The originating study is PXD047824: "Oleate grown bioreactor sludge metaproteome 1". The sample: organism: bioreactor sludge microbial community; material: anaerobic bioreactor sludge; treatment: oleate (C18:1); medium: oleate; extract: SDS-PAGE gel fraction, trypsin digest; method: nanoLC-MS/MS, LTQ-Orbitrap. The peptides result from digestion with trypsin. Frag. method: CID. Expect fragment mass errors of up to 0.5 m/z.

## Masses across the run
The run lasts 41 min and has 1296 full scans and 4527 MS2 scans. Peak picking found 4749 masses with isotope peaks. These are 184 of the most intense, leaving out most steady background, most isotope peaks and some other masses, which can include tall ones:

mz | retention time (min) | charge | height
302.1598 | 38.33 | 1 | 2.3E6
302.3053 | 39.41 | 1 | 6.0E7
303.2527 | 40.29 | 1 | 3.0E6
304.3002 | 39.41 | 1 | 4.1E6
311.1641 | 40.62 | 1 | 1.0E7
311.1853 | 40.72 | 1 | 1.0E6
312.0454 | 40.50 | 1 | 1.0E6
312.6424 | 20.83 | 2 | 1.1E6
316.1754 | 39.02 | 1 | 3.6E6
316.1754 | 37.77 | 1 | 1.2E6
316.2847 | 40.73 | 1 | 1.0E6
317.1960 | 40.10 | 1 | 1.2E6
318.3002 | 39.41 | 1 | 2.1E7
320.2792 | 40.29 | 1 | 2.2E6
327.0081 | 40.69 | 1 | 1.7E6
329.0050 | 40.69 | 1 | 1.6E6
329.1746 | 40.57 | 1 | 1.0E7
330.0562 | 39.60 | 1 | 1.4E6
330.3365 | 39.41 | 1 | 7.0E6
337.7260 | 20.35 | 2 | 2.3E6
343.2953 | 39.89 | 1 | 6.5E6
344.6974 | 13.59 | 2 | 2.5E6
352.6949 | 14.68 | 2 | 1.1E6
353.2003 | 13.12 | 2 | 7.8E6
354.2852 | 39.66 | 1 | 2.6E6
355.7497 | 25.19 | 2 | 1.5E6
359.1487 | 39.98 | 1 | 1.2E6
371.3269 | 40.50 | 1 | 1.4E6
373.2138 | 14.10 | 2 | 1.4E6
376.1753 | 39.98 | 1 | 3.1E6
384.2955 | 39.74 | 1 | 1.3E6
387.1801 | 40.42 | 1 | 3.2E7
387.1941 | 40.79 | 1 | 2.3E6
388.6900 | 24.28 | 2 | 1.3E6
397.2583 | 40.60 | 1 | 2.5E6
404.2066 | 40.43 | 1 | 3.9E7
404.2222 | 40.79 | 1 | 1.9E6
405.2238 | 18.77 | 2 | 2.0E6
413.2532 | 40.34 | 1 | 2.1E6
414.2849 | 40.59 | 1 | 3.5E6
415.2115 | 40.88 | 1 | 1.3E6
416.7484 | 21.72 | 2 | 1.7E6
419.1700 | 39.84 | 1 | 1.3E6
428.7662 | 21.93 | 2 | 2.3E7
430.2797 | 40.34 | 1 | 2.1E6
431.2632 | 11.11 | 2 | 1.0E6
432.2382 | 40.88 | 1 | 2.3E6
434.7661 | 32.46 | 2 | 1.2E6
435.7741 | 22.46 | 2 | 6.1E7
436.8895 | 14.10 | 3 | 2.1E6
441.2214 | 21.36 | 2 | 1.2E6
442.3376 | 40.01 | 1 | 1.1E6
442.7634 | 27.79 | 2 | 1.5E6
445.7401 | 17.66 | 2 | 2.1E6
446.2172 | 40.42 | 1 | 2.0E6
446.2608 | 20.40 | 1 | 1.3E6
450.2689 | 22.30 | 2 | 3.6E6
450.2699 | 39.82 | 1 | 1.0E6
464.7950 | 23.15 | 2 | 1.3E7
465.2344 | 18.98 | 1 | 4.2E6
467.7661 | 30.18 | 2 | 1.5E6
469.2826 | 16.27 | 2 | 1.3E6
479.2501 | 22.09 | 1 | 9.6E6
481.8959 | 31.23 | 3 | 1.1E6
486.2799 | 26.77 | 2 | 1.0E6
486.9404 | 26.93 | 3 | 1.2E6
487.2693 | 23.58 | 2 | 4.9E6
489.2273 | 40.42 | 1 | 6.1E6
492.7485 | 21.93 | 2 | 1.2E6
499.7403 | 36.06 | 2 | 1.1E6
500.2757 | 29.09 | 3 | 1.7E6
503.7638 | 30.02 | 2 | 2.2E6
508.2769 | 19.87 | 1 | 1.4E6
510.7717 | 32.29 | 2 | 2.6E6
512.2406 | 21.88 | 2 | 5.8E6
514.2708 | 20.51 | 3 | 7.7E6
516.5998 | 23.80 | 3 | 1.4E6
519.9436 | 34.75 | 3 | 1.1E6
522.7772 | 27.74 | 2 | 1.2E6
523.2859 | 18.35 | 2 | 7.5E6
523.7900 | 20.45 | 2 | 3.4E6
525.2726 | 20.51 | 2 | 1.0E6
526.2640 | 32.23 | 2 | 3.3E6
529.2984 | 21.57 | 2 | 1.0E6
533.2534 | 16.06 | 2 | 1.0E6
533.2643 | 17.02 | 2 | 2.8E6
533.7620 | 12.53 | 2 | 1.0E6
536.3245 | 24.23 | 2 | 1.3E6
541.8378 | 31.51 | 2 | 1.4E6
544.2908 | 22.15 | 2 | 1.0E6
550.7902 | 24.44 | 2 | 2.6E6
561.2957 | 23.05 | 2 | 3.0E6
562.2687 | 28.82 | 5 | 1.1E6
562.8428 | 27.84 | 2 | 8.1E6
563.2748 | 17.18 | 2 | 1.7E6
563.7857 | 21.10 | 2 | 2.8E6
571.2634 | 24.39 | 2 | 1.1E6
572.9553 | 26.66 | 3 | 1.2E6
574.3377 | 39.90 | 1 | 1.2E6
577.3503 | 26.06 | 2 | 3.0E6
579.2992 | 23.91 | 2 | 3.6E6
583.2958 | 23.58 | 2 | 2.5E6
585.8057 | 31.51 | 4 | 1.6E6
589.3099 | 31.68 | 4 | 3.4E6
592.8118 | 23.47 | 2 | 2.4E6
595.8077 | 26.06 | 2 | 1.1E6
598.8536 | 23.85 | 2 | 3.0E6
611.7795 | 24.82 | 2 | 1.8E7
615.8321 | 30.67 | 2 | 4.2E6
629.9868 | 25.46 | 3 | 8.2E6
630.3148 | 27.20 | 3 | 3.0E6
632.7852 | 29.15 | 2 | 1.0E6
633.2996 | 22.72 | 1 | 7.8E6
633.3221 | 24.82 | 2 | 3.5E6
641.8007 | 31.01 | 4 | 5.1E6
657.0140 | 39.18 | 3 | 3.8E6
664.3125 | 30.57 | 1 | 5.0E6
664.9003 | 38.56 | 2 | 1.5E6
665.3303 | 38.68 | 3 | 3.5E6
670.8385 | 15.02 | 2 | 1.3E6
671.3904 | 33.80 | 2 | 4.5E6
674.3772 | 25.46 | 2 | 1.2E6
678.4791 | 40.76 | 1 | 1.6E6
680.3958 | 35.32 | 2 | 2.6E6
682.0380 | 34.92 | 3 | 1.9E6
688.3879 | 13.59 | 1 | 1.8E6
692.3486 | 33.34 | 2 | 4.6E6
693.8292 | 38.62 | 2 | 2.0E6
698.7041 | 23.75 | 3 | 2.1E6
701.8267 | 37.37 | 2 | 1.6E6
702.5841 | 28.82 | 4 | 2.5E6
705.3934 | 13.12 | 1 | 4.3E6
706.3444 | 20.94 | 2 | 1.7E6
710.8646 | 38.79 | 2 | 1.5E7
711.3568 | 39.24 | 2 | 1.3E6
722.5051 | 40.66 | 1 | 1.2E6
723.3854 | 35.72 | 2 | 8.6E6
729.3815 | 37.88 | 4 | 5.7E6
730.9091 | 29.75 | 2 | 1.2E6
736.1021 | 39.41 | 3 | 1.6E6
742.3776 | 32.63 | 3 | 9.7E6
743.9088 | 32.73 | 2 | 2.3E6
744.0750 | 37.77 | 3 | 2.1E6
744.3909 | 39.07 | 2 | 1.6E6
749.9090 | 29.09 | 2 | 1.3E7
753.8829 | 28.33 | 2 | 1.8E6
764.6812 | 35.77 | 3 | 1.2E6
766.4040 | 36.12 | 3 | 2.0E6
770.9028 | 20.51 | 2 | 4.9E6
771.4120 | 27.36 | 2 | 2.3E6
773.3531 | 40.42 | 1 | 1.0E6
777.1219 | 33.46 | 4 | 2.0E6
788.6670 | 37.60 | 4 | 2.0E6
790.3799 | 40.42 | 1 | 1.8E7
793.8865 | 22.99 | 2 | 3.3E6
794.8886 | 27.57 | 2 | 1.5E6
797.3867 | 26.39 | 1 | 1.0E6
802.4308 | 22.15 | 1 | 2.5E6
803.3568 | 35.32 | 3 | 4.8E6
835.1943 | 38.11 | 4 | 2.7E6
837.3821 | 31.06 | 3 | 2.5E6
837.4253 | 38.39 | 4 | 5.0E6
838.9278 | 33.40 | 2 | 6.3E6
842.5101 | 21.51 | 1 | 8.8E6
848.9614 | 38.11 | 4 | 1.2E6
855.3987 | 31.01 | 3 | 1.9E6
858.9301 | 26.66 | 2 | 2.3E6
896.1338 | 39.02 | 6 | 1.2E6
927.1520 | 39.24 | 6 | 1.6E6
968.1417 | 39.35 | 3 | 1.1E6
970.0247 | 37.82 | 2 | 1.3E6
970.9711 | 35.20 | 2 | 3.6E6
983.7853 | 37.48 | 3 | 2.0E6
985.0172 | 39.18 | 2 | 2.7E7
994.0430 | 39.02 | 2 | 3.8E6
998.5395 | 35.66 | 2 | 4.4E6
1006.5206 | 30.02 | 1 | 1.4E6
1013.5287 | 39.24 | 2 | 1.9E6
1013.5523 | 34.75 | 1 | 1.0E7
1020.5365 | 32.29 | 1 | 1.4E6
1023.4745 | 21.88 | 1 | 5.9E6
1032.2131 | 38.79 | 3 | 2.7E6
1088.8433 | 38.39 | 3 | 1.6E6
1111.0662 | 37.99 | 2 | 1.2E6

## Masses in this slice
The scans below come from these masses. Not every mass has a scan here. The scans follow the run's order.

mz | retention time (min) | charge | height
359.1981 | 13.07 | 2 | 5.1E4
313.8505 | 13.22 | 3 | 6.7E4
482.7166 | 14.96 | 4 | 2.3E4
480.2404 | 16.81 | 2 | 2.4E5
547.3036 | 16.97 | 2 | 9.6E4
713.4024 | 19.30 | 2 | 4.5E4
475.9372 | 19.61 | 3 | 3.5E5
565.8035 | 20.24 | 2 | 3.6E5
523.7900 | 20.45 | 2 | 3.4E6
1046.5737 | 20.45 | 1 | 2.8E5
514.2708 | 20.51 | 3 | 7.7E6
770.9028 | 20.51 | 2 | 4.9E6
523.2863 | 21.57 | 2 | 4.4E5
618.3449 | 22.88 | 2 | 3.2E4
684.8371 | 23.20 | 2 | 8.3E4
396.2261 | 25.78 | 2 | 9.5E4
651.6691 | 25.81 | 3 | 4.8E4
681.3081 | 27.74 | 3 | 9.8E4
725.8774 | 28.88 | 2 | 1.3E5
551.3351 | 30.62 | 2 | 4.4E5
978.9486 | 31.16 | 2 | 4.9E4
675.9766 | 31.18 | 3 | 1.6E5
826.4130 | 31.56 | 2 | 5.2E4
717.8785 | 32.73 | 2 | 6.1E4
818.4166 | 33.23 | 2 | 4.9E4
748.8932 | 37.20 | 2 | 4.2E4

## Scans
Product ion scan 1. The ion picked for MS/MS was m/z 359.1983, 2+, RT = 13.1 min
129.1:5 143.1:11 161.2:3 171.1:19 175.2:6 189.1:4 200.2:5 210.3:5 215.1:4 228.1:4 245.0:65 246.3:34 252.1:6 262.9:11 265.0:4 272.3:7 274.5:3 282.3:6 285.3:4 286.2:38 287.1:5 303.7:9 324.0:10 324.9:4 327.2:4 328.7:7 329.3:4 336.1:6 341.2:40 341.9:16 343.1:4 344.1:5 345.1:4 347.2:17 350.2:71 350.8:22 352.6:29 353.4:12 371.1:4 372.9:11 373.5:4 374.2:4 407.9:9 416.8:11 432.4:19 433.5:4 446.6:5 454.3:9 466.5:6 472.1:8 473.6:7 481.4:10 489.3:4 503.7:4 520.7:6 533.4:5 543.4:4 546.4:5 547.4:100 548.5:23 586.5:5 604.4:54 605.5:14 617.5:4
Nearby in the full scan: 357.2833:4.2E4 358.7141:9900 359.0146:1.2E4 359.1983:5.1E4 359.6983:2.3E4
Best candidate: LGDSVAR
How sure: 0.98
Fragment assignments: {"175.2": "y1", "246.3": "y2", "432.4": "y4", "547.4": "y5", "604.4": "y6", "171.1": "b2", "286.2": "b3", "543.4": "b6", "454.3": "b5-H2O", "143.1": "a2", "350.2": "prec-H2O++", "433.5": "y4 iso1", "548.5": "y5 iso1", "605.5": "y6 iso1"}

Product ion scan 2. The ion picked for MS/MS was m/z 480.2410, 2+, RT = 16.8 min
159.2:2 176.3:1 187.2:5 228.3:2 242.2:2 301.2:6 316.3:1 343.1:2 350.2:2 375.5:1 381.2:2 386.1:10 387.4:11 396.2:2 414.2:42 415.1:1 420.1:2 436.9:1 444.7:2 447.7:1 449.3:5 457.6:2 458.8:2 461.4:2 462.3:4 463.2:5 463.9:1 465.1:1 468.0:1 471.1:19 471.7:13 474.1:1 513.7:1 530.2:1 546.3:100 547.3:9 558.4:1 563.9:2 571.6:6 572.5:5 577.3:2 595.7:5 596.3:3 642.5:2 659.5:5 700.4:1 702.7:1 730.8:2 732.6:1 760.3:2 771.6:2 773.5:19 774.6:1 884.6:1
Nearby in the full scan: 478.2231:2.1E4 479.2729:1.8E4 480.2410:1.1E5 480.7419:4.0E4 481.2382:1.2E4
Best candidate: SVNIPC[+57.0215]NR
How sure: 0.99
Fragment assignments: {"449.3": "y3", "546.3": "y4", "659.5": "y5", "773.5": "y6", "387.4": "y6++", "187.2": "b2", "301.2": "b3", "414.2": "b4", "396.2": "b4-H2O", "159.2": "a2", "471.1": "prec-H2O++", "415.1": "b4 iso1", "547.3": "y4 iso1", "774.6": "y6 iso1"}

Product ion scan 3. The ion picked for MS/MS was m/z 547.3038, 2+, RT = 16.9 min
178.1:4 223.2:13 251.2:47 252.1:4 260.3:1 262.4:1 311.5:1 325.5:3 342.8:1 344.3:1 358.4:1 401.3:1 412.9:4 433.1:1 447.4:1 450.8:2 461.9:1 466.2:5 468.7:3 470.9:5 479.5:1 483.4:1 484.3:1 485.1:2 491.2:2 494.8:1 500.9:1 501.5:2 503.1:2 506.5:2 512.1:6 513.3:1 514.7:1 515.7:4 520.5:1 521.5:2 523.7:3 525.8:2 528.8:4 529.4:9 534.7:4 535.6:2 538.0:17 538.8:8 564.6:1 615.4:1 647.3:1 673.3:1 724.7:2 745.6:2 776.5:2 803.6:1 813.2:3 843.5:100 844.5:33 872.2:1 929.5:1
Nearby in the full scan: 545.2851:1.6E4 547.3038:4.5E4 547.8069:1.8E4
Best candidate: HIPVIASNDK
How sure: 0.80
Runners-up: anything else (0.20)
Fragment assignments: {"843.5": "y8", "251.2": "b2", "223.2": "a2", "538.0": "prec-H2O++", "844.5": "y8 iso1"}

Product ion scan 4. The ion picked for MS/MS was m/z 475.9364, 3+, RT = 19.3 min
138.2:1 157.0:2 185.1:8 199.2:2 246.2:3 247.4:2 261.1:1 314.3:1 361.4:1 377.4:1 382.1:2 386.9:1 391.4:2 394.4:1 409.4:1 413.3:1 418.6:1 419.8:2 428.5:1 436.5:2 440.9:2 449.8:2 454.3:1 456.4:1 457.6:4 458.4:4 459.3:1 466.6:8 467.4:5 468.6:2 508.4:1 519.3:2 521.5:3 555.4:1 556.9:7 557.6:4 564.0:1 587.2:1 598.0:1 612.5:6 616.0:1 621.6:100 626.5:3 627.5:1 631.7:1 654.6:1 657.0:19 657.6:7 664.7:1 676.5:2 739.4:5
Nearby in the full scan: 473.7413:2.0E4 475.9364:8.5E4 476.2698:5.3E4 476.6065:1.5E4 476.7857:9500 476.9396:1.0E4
Best candidate: IAEAAVVGKPDEVK
How sure: 0.99
Fragment assignments: {"246.2": "y2", "436.5": "y8++", "521.5": "y10++", "556.9": "y11++", "621.6": "y12++", "657.0": "y13++", "185.1": "b2", "612.5": "y12-H2O++", "157.0": "a2"}

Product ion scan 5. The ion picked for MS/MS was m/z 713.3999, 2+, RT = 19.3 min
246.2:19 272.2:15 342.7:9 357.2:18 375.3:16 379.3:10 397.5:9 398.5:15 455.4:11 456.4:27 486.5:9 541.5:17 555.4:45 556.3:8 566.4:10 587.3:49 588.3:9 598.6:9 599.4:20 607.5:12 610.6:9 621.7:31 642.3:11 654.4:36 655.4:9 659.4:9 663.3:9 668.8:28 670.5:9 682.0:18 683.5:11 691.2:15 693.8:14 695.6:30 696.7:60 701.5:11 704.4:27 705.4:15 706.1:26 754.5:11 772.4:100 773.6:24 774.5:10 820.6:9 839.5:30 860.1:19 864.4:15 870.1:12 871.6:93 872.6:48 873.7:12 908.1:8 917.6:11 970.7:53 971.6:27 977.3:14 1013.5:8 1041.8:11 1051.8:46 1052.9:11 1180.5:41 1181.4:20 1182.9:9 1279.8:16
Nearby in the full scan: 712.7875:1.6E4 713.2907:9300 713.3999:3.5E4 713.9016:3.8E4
Best candidate: IAEAAVVGKPDEVK
How sure: 0.99
Fragment assignments: {"246.2": "y2", "375.3": "y3", "587.3": "y5", "772.4": "y7", "871.6": "y8", "970.7": "y9", "1041.8": "y10", "621.7": "y12++", "456.4": "b5", "555.4": "b6", "654.4": "b7", "839.5": "b9", "1051.8": "b11", "1180.5": "b12", "1279.8": "b13", "754.5": "y7-H2O", "357.2": "a4 or y3-H2O", "704.4": "prec-H2O++", "556.3": "b6 iso1", "588.3": "y5 iso1", "655.4": "b7 iso1", "773.6": "y7 iso1", "872.6": "y8 iso1", "971.6": "y9 iso1", "1052.9": "b11 iso1", "1181.4": "b12 iso1"}

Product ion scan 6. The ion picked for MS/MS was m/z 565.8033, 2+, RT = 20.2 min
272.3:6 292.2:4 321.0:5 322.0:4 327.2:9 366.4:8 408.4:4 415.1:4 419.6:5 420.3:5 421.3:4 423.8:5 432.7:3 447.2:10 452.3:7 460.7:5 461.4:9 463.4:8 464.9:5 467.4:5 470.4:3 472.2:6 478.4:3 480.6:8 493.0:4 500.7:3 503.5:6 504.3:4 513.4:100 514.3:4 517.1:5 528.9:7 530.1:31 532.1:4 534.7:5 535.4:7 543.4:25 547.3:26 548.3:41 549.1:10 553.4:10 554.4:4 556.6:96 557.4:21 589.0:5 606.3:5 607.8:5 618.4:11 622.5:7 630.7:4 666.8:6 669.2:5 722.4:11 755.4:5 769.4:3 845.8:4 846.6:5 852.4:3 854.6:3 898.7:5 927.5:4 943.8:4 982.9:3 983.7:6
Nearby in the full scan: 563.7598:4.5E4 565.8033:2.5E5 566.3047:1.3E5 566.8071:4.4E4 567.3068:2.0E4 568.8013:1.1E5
Best candidate: no peptide assigned

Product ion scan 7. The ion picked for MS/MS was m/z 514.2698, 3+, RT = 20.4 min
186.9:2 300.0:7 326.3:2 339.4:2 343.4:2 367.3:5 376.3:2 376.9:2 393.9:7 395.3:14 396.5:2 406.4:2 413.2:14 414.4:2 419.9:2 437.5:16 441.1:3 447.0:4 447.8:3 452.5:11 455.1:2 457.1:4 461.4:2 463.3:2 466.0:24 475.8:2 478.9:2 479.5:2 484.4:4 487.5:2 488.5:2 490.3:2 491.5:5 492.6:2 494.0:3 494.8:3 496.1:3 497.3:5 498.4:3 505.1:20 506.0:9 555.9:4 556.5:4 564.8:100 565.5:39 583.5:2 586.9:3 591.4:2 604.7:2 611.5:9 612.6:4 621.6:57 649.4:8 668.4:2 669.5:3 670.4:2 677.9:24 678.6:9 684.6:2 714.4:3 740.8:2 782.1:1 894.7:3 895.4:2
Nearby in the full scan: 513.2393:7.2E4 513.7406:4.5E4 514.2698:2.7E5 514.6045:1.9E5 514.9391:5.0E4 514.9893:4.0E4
Best candidate: ADLIVVGSHGESGATK
How sure: 0.99
Fragment assignments: {"376.3": "y4", "649.4": "y7", "393.9": "y8++", "437.5": "y9++", "466.0": "y10++", "564.8": "y12++", "621.6": "y13++", "677.9": "y14++", "452.5": "y14+++", "413.2": "b4", "611.5": "b6", "668.4": "b7", "395.3": "b4-H2O", "396.5": "b4-H2O iso1", "612.6": "b6 iso1"}

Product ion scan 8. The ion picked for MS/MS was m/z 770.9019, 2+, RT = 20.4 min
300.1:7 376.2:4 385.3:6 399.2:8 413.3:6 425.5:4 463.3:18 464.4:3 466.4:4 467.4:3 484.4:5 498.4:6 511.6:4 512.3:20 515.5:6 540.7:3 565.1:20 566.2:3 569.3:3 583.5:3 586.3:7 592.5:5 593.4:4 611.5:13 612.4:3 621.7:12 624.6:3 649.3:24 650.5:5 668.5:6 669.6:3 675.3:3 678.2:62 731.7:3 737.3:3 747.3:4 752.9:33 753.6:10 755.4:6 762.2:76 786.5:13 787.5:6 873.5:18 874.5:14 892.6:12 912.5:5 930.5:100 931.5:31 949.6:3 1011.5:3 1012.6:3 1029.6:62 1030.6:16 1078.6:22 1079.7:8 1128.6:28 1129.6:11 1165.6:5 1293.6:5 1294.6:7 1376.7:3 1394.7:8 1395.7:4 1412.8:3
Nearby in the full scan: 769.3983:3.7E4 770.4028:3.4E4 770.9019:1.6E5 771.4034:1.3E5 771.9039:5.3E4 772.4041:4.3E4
Same neutral mass as scan 7, at another charge and at about the same time. Shared peaks include scan 7's b4, b6, b7, y4, y7, y12++, y13++ and y14++.
Best candidate: ADLIVVGSHGESGATK
How sure: 0.99
Fragment assignments: {"376.2": "y4", "463.3": "y5", "592.5": "y6", "649.3": "y7", "786.5": "y8", "873.5": "y9", "930.5": "y10", "1029.6": "y11", "515.5": "y11++", "1128.6": "y12", "565.1": "y12++", "621.7": "y13++", "678.2": "y14++", "300.1": "b3", "413.3": "b4", "512.3": "b5", "611.5": "b6", "668.5": "b7", "755.4": "b8", "892.6": "b9", "949.6": "b10", "1078.6": "b11", "1165.6": "b12", "1293.6": "b14", "1394.7": "b15", "912.5": "y10-H2O", "1011.5": "y11-H2O", "1376.7": "b15-H2O", "385.3": "a4", "484.4": "a5", "583.5": "a6", "762.2": "prec-H2O++", "464.4": "y5 iso1", "612.4": "b6 iso1", "669.6": "b7 iso1", "787.5": "y8 iso1", "931.5": "y10 iso1", "1030.6": "y11 iso1", "1079.7": "b11 iso1", "1129.6": "y12 iso1", "1395.7": "b15 iso1"}

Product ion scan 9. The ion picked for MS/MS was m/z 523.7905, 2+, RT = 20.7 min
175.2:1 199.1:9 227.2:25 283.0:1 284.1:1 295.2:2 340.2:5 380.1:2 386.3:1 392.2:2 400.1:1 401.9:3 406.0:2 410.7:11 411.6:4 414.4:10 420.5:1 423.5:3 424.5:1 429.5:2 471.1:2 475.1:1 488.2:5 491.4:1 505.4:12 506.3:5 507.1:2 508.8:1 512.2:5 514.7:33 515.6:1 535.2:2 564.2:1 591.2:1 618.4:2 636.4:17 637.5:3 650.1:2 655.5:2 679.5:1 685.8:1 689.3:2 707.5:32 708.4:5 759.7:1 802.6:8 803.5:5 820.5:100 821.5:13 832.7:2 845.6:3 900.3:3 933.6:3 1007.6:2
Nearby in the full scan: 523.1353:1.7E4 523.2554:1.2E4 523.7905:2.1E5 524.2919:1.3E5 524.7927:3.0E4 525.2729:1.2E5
Best candidate: ILIATDGSEK
How sure: 0.99
Fragment assignments: {"636.4": "y6", "707.5": "y7", "820.5": "y8", "410.7": "y8++", "933.6": "y9", "227.2": "b2", "340.2": "b3", "689.3": "y7-H2O", "802.6": "y8-H2O", "401.9": "y8-H2O++", "199.1": "a2", "514.7": "prec-H2O++", "637.5": "y6 iso1", "708.4": "y7 iso1", "821.5": "y8 iso1"}

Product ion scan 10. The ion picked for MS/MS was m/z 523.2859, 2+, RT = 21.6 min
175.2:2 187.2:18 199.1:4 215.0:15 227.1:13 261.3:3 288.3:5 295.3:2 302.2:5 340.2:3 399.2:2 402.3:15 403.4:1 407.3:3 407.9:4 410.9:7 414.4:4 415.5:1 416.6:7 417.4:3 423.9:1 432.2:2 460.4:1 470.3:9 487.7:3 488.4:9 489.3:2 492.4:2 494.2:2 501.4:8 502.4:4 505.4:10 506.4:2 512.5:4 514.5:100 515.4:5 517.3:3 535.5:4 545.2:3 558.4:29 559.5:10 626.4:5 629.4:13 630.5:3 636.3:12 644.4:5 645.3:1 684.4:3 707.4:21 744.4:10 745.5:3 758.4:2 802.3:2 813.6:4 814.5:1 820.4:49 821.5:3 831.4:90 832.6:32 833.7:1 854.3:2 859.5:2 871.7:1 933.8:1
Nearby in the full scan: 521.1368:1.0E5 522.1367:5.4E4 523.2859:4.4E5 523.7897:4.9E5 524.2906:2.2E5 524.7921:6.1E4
Best candidate: TLSDAGVNIR
How sure: 0.99
Fragment assignments: {"288.3": "y2", "402.3": "y3", "501.4": "y4", "558.4": "y5", "629.4": "y6", "744.4": "y7", "831.4": "y8", "215.0": "b2", "302.2": "b3", "488.4": "b5", "545.2": "b6", "644.4": "b7", "758.4": "b8", "399.2": "b4-H2O", "470.3": "b5-H2O", "626.4": "b7-H2O", "187.2": "a2", "517.3": "a6", "514.5": "prec-H2O++", "403.4": "y3 iso1", "489.3": "b5 iso1", "559.5": "y5 iso1", "630.5": "y6 iso1", "645.3": "b7 iso1", "745.5": "y7 iso1", "832.6": "y8 iso1"}

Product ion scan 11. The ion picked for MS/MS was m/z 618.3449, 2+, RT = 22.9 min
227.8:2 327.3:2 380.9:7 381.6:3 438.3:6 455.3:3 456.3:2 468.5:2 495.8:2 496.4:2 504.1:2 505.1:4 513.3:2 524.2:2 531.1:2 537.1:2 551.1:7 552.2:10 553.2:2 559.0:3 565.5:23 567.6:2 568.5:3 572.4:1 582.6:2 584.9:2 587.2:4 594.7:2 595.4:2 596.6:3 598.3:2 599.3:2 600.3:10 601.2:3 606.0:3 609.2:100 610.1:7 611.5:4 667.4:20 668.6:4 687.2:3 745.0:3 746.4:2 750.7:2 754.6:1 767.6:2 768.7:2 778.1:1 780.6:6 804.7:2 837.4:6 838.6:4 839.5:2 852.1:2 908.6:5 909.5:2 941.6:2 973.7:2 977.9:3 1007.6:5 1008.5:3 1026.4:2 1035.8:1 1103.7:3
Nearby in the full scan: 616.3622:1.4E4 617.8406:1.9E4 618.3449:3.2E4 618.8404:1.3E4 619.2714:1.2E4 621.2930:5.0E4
Best candidate: QVVAGIAQSYAK selected as M+1
How sure: 0.99
Fragment assignments: {"468.5": "y4", "596.6": "y5", "667.4": "y6", "780.6": "y7", "908.6": "y9", "1007.6": "y10", "327.3": "b3", "455.3": "b5", "568.5": "b6", "438.3": "b5-NH3", "611.5": "a7", "609.2": "prec-H2O++", "668.6": "y6 iso1", "909.5": "y9 iso1", "1008.5": "y10 iso1"}

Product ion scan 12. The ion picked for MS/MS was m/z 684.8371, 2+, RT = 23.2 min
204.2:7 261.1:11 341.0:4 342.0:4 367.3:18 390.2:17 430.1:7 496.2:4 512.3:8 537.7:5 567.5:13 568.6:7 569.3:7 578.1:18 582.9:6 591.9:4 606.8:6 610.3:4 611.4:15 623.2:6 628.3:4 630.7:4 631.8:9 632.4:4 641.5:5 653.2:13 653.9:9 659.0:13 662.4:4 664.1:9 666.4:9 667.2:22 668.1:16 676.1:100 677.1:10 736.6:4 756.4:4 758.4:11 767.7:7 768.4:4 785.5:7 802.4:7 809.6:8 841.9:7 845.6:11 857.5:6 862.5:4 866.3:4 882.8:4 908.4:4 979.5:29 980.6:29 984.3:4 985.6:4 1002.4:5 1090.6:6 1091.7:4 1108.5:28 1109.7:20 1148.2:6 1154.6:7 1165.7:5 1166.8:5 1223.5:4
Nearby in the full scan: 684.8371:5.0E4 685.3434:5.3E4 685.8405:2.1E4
Best candidate: LM[+15.9949]EPDGVVYTTK
How sure: 0.99
Fragment assignments: {"512.3": "y4", "611.4": "y5", "979.5": "y9", "1108.5": "y10", "628.3": "y11++", "261.1": "b2", "390.2": "b3", "758.4": "b7", "857.5": "b8", "1090.6": "y10-H2O", "1002.4": "b9-H2O", "676.1": "prec-H2O++", "1091.7": "y10-H2O iso1"}

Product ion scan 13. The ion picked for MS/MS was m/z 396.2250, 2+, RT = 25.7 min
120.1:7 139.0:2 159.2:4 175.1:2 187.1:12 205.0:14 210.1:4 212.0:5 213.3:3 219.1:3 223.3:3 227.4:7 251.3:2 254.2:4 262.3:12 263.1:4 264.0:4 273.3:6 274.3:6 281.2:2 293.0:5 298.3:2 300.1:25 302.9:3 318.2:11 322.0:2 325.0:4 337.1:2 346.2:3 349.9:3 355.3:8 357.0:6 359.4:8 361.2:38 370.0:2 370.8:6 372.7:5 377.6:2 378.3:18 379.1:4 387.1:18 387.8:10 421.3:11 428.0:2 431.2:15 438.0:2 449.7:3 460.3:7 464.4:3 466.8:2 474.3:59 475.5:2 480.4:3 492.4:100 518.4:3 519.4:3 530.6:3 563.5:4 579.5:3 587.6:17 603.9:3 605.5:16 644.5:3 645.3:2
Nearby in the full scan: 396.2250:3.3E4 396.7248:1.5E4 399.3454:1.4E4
Best candidate: DAIAFVR
How sure: 0.95
Fragment assignments: {"175.1": "y1", "274.3": "y2", "421.3": "y3", "492.4": "y4", "605.5": "y5", "187.1": "b2", "300.1": "b3", "159.2": "a2", "387.1": "prec-H2O++", "120.1": "imm(F)"}

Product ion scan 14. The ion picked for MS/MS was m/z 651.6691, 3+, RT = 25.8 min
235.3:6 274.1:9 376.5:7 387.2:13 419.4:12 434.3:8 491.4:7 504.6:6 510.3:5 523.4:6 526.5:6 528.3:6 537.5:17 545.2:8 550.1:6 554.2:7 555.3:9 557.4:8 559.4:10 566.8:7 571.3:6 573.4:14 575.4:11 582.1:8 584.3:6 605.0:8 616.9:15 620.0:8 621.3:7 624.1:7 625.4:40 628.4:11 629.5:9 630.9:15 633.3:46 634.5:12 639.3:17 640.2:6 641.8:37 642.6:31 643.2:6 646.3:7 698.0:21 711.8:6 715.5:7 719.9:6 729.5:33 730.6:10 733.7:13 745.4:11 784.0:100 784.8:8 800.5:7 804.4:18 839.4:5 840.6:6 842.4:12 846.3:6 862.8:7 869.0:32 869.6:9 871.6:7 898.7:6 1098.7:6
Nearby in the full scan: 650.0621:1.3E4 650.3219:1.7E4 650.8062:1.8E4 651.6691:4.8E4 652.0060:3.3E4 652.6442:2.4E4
Best candidate: DTGITASVTFRPTSTSPSK
How sure: 0.99
Fragment assignments: {"804.4": "y8", "554.2": "y10++", "605.0": "y11++", "698.0": "y13++", "733.7": "y14++", "784.0": "y15++", "840.6": "y16++", "869.0": "y17++", "274.1": "b3", "387.2": "b4", "559.4": "b6", "646.3": "b7", "745.4": "b8", "846.3": "b9", "575.4": "b11++", "624.1": "b12++", "628.4": "b7-H2O"}

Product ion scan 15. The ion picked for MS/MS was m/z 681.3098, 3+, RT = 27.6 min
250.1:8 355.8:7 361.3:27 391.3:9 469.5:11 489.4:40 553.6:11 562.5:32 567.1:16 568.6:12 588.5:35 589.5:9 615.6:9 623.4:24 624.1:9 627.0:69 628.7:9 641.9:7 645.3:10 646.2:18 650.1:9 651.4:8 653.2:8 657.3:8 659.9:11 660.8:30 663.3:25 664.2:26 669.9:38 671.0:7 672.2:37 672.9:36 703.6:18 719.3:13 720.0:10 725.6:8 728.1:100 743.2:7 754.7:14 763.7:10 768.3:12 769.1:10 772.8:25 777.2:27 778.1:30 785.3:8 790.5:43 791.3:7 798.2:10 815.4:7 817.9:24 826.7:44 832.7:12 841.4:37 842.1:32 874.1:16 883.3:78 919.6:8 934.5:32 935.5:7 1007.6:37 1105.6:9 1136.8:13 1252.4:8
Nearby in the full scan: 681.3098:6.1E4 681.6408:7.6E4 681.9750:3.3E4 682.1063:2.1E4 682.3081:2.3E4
Best candidate: NYIVHYEWM[+15.9949]SDVQGER
How sure: 0.99
Fragment assignments: {"361.3": "y3", "489.4": "y4", "588.5": "y5", "703.6": "y6", "469.5": "y8++", "562.5": "y9++", "826.7": "y13++", "883.3": "y14++", "391.3": "b3", "919.6": "b7", "1105.6": "b8", "728.1": "b11++", "841.4": "b13++", "934.5": "b15++", "874.1": "y14-H2O++", "832.7": "b13-H2O++", "250.1": "a2", "627.0": "y10++ or b9++", "777.2": "y12++ or b12++", "790.5": "y7 or b6", "589.5": "y5 iso1"}

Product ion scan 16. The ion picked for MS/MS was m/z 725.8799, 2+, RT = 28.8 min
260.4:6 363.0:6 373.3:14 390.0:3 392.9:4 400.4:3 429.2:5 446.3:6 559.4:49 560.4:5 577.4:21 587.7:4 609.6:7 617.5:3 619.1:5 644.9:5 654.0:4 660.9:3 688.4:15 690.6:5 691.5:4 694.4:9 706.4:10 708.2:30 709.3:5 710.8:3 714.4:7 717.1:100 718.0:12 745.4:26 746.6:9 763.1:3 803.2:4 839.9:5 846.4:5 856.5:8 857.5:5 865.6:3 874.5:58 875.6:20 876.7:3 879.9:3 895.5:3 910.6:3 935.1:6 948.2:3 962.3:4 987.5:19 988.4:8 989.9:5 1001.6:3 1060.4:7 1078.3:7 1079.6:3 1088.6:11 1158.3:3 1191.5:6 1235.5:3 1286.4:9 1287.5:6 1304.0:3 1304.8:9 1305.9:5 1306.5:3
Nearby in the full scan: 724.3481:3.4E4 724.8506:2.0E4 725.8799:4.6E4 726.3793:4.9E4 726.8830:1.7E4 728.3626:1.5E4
Best candidate: SGAM[+15.9949]TIEGTDVLLK
How sure: 0.99
Fragment assignments: {"260.4": "y2", "373.3": "y3", "688.4": "y6", "745.4": "y7", "874.5": "y8", "987.5": "y9", "1088.6": "y10", "654.0": "y12++", "363.0": "b4", "577.4": "b6", "706.4": "b7", "1191.5": "b12", "1304.8": "b13", "856.5": "y8-H2O", "446.3": "b5-H2O", "559.4": "b6-H2O", "846.4": "b9-H2O", "1060.4": "b11-H2O", "717.1": "prec-H2O++", "560.4": "b6-H2O iso1", "746.6": "y7 iso1", "875.6": "y8 iso1", "988.4": "y9 iso1", "1305.9": "b13 iso1"}

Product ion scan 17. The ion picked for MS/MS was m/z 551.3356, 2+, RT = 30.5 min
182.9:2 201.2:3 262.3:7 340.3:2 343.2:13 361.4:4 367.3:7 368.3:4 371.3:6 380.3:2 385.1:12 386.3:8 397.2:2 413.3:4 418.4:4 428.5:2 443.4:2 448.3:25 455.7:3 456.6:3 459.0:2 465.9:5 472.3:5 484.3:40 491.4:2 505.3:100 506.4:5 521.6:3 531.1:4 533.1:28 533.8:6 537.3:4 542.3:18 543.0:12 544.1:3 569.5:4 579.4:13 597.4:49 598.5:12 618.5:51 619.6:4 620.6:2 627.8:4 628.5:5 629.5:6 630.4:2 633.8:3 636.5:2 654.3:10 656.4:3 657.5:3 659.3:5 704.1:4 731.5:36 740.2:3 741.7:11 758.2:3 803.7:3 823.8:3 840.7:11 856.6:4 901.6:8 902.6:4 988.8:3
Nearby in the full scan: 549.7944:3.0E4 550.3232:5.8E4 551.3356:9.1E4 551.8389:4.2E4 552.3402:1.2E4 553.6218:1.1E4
Best candidate: ISGLLLGSVSR
How sure: 0.98
Fragment assignments: {"262.3": "y2", "361.4": "y3", "448.3": "y4", "505.3": "y5", "618.5": "y6", "731.5": "y7", "901.6": "y9", "201.2": "b2", "371.3": "b4", "484.3": "b5", "597.4": "b6", "840.7": "b9", "579.4": "b6-H2O", "636.5": "b7-H2O", "569.5": "a6", "343.2": "y3-H2O or a4", "542.3": "prec-H2O++", "506.4": "y5 iso1", "598.5": "b6 iso1", "619.6": "y6 iso1", "902.6": "y9 iso1"}

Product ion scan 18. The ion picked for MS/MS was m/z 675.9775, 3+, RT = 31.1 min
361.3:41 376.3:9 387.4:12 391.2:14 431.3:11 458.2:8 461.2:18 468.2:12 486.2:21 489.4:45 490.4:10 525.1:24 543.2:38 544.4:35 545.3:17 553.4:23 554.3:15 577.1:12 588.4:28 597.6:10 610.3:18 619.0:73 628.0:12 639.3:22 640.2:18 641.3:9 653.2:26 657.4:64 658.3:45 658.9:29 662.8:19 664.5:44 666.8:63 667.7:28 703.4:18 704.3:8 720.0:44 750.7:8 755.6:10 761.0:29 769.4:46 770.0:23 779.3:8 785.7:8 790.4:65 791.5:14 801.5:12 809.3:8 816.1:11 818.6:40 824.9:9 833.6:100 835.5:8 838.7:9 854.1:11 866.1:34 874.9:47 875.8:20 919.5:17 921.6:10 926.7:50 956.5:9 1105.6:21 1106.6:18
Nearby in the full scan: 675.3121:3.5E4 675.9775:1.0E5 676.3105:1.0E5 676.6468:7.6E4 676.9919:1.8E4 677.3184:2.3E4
Relative to scan 15, the neutral mass is about 16.00 Da lighter. The peaks in common include that scan's b3, b7, b8, y3, y4, y5 and y6. Moved by the same mass, divided by the ion's charge: scan 15's b11++ to 720.0, b13++ to 833.6, b15++ to 926.7, y8++ to 461.2, y13++ to 818.6.
Best candidate: NYIVHYEWMSDVQGER
How sure: 0.99
Fragment assignments: {"361.3": "y3", "489.4": "y4", "588.4": "y5", "703.4": "y6", "921.6": "y8", "461.2": "y8++", "818.6": "y13++", "874.9": "y14++", "956.5": "y15++", "391.2": "b3", "919.5": "b7", "1105.6": "b8", "553.4": "b8++", "720.0": "b11++", "833.6": "b13++", "926.7": "b15++", "619.0": "b9++ or y10++", "790.4": "y7 or b6", "704.3": "y6 iso1", "1106.6": "b8 iso1"}

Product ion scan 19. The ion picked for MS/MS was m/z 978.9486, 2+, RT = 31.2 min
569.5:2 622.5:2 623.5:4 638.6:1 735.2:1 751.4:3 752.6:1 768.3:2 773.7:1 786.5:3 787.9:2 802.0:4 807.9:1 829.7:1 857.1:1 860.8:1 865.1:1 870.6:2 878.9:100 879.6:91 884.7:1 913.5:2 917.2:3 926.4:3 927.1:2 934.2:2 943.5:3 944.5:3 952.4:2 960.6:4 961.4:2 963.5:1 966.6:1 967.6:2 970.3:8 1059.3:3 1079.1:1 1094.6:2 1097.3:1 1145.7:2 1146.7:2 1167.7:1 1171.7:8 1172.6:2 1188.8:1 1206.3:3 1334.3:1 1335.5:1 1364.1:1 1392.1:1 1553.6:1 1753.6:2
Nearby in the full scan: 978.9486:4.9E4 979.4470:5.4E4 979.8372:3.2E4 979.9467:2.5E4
Best candidate: LSPGPGNYPVYGC[+57.0215]FEDGK
How sure: 0.90
Fragment assignments: {"1171.7": "y10", "802.0": "y14++", "878.9": "y16++", "623.5": "b7", "786.5": "b8", "1145.7": "b11", "970.3": "prec-H2O++", "1172.6": "y10 iso1"}

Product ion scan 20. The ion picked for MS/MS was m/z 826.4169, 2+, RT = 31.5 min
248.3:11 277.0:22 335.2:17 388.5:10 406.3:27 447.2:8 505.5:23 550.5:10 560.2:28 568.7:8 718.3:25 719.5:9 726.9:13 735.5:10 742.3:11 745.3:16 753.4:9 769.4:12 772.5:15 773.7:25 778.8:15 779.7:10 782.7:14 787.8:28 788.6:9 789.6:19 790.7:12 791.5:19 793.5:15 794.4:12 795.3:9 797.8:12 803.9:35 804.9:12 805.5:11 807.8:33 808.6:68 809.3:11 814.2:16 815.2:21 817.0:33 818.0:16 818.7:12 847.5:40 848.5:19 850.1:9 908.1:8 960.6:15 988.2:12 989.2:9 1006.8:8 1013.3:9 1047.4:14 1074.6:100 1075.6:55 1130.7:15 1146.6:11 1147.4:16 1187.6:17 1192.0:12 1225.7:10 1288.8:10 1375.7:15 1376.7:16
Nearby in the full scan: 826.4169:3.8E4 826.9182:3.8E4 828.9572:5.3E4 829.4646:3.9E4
Best candidate: M[+15.9949]ESTINIENVVASTK
How sure: 0.99
Fragment assignments: {"248.3": "y2", "335.2": "y3", "406.3": "y4", "505.5": "y5", "718.3": "y7", "847.5": "y8", "960.6": "y9", "1074.6": "y10", "1187.6": "y11", "1288.8": "y12", "1375.7": "y13", "277.0": "b2", "805.5": "b7", "1147.4": "b10", "447.2": "b4-H2O", "560.2": "b5-H2O", "817.0": "prec-H2O++", "719.5": "y7 iso1", "848.5": "y8 iso1", "1075.6": "y10 iso1"}

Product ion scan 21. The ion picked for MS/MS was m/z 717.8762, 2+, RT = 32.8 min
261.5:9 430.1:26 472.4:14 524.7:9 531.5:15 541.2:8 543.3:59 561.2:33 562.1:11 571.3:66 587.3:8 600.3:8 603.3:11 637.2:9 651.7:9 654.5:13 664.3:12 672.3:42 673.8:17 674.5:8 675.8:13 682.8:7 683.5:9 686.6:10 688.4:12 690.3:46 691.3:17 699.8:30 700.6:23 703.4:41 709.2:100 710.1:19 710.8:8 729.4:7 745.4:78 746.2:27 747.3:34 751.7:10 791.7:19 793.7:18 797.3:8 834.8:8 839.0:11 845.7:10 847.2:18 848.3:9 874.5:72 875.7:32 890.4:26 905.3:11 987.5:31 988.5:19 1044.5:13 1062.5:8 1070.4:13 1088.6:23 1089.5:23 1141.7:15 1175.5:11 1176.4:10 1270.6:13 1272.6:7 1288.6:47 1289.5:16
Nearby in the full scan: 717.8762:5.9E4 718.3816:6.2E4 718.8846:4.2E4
Relative to scan 16, this peptide measures about 16.01 Da lighter. The peaks in common include that scan's y6, y7, y8, y9 and y10. Moved by the same mass: that scan's b6 to 561.2, b7 to 690.3, b12 to 1175.5, b13 to 1288.6.
Best candidate: SGAMTIEGTDVLLK
How sure: 0.99
Fragment assignments: {"472.4": "y4", "587.3": "y5", "688.4": "y6", "745.4": "y7", "874.5": "y8", "987.5": "y9", "1088.6": "y10", "674.5": "y13++", "561.2": "b6", "690.3": "b7", "747.3": "b8", "1062.5": "b11", "1175.5": "b12", "1288.6": "b13", "1272.6": "y12-H2O", "430.1": "b5-H2O", "543.3": "b6-H2O", "672.3": "b7-H2O", "729.4": "b8-H2O", "1044.5": "b11-H2O", "1270.6": "b13-H2O", "709.2": "prec-H2O++", "562.1": "b6 iso1", "691.3": "b7 iso1", "746.2": "y7 iso1", "988.5": "y9 iso1", "1176.4": "b12 iso1", "1289.5": "b13 iso1"}

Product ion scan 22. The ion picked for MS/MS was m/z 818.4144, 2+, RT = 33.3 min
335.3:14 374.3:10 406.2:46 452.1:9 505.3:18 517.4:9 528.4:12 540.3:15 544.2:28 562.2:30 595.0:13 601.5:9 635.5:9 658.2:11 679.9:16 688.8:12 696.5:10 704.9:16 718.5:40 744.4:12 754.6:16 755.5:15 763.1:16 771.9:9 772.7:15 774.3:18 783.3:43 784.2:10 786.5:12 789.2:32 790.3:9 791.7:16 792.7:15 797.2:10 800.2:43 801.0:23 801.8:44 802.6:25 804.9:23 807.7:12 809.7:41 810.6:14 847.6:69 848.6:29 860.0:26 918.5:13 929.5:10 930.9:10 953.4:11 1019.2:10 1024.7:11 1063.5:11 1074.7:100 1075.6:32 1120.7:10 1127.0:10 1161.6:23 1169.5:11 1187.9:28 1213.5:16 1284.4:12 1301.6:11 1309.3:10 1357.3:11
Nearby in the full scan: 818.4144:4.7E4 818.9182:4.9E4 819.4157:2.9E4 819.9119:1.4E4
Against scan 20, the neutral mass is about 16.01 Da lighter. The peaks in common include that scan's y3, y4, y5, y7, y8, y10 and y11. Moved by the same mass: that scan's b7 to 789.2.
Best candidate: MESTINIENVVASTK
How sure: 0.99
Fragment assignments: {"335.3": "y3", "406.2": "y4", "505.3": "y5", "718.5": "y7", "847.6": "y8", "1074.7": "y10", "1187.9": "y11", "562.2": "b5", "789.2": "b7", "918.5": "b8", "1301.6": "b12", "544.2": "b5-H2O", "1213.5": "b11-NH3", "809.7": "prec-H2O++", "790.3": "b7 iso1", "848.6": "y8 iso1", "1075.6": "y10 iso1"}

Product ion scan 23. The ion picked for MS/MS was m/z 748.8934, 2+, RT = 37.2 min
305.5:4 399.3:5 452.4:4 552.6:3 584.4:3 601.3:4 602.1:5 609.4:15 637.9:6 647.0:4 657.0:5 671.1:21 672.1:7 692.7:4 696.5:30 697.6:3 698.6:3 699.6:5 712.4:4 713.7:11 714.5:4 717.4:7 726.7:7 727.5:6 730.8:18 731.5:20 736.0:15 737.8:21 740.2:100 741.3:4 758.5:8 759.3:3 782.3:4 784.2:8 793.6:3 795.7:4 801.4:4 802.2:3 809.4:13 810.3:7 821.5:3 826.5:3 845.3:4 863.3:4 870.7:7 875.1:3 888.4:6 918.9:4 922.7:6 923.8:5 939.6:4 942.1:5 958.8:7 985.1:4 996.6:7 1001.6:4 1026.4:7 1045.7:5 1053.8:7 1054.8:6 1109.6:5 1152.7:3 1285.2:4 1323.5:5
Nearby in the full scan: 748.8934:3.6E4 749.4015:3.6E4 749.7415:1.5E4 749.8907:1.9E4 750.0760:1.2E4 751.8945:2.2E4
Best candidate: QTDVMIISGYLTR
How sure: 0.99
Fragment assignments: {"609.4": "y5", "696.5": "y6", "809.4": "y7", "1152.7": "y10", "801.4": "b7", "888.4": "b8", "784.2": "b7-NH3", "740.2": "prec-H2O++", "697.6": "y6 iso1", "810.3": "y7 iso1"}

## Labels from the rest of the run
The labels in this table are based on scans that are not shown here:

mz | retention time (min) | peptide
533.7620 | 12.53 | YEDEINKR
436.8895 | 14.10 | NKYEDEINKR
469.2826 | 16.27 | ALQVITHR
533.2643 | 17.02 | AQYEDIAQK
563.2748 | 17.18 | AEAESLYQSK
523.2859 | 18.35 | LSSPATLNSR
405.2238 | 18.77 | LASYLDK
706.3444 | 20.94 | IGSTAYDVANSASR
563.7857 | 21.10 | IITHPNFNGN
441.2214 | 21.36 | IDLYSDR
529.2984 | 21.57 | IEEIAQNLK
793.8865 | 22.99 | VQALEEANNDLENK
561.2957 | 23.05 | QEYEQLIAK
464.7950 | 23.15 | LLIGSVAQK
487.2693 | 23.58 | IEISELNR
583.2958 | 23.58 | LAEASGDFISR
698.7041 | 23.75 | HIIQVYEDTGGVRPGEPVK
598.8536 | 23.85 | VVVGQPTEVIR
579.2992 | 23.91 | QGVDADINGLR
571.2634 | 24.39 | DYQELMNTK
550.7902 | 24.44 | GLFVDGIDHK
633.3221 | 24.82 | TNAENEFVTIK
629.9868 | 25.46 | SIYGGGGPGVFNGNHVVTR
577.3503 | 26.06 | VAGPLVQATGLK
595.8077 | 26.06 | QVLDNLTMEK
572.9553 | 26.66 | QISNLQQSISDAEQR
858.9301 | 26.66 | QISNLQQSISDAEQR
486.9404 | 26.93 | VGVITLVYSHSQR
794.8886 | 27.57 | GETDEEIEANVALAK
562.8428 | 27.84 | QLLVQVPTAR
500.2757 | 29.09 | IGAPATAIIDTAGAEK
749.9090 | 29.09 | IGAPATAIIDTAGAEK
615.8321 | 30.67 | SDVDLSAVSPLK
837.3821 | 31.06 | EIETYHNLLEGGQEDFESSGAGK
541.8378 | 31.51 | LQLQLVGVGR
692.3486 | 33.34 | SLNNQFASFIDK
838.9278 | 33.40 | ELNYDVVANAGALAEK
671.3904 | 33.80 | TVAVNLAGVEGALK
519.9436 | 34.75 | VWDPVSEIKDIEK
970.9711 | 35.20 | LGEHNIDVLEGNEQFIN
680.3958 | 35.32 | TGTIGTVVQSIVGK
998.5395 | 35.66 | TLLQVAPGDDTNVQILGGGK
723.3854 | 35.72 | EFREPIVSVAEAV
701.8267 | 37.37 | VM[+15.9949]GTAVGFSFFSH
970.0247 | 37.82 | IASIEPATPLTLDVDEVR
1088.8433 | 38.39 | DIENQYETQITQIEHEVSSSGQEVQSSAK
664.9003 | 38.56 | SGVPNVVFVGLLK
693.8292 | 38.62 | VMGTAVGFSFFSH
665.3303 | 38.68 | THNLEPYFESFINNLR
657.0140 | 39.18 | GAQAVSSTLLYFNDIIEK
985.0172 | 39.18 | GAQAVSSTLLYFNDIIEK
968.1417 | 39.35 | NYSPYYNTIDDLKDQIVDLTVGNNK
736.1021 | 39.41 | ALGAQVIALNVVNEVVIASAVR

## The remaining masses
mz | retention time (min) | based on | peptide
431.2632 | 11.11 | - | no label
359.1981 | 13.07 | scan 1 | LGDSVAR
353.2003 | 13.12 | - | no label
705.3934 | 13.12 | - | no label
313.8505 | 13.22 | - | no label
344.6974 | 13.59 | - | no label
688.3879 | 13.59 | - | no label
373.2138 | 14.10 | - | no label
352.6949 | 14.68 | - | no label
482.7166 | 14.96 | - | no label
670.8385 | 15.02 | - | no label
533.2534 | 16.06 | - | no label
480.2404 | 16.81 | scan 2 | SVNIPC[+57.0215]NR
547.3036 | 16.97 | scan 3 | HIPVIASNDK (uncertain)
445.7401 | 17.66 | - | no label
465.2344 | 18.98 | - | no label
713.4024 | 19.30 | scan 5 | IAEAAVVGKPDEVK
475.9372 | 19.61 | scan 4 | IAEAAVVGKPDEVK
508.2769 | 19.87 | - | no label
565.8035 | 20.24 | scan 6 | no label
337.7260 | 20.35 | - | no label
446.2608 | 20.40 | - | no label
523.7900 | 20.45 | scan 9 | ILIATDGSEK
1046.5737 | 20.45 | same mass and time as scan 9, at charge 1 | ILIATDGSEK
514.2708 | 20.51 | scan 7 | ADLIVVGSHGESGATK
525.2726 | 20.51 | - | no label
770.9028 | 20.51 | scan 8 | ADLIVVGSHGESGATK
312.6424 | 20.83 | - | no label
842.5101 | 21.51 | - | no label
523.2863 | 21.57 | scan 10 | TLSDAGVNIR
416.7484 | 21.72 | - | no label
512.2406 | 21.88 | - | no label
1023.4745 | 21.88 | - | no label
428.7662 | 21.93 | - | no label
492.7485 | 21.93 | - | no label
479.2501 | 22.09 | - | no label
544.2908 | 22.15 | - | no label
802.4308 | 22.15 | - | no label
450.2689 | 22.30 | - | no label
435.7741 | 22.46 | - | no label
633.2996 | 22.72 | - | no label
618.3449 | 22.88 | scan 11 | QVVAGIAQSYAK selected as M+1
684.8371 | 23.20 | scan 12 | LM[+15.9949]EPDGVVYTTK
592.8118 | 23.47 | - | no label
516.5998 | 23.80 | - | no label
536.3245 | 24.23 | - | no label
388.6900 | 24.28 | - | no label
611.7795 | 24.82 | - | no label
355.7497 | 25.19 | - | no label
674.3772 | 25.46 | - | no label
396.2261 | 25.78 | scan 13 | DAIAFVR
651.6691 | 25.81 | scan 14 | DTGITASVTFRPTSTSPSK
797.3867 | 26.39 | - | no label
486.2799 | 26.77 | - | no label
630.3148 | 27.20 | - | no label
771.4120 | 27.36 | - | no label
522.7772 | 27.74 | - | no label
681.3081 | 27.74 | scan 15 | NYIVHYEWM[+15.9949]SDVQGER
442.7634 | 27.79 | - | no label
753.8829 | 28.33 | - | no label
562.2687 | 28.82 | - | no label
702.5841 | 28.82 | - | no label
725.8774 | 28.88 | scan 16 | SGAM[+15.9949]TIEGTDVLLK
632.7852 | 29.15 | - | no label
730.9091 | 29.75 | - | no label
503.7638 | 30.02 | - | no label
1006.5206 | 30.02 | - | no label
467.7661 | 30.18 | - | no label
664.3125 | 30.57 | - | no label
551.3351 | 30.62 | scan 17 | ISGLLLGSVSR
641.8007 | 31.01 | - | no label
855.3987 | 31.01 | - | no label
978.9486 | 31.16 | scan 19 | LSPGPGNYPVYGC[+57.0215]FEDGK
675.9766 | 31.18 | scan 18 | NYIVHYEWMSDVQGER
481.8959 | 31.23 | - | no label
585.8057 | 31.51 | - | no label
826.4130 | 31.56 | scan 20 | M[+15.9949]ESTINIENVVASTK
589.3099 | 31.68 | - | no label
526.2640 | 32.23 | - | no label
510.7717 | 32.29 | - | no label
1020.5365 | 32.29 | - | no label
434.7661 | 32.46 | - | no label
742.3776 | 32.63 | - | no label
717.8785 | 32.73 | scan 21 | SGAMTIEGTDVLLK
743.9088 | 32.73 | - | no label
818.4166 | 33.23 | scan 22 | MESTINIENVVASTK
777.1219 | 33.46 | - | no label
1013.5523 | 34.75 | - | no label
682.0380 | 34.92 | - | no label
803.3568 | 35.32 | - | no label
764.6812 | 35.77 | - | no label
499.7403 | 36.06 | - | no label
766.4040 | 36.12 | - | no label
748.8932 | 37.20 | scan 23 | QTDVMIISGYLTR
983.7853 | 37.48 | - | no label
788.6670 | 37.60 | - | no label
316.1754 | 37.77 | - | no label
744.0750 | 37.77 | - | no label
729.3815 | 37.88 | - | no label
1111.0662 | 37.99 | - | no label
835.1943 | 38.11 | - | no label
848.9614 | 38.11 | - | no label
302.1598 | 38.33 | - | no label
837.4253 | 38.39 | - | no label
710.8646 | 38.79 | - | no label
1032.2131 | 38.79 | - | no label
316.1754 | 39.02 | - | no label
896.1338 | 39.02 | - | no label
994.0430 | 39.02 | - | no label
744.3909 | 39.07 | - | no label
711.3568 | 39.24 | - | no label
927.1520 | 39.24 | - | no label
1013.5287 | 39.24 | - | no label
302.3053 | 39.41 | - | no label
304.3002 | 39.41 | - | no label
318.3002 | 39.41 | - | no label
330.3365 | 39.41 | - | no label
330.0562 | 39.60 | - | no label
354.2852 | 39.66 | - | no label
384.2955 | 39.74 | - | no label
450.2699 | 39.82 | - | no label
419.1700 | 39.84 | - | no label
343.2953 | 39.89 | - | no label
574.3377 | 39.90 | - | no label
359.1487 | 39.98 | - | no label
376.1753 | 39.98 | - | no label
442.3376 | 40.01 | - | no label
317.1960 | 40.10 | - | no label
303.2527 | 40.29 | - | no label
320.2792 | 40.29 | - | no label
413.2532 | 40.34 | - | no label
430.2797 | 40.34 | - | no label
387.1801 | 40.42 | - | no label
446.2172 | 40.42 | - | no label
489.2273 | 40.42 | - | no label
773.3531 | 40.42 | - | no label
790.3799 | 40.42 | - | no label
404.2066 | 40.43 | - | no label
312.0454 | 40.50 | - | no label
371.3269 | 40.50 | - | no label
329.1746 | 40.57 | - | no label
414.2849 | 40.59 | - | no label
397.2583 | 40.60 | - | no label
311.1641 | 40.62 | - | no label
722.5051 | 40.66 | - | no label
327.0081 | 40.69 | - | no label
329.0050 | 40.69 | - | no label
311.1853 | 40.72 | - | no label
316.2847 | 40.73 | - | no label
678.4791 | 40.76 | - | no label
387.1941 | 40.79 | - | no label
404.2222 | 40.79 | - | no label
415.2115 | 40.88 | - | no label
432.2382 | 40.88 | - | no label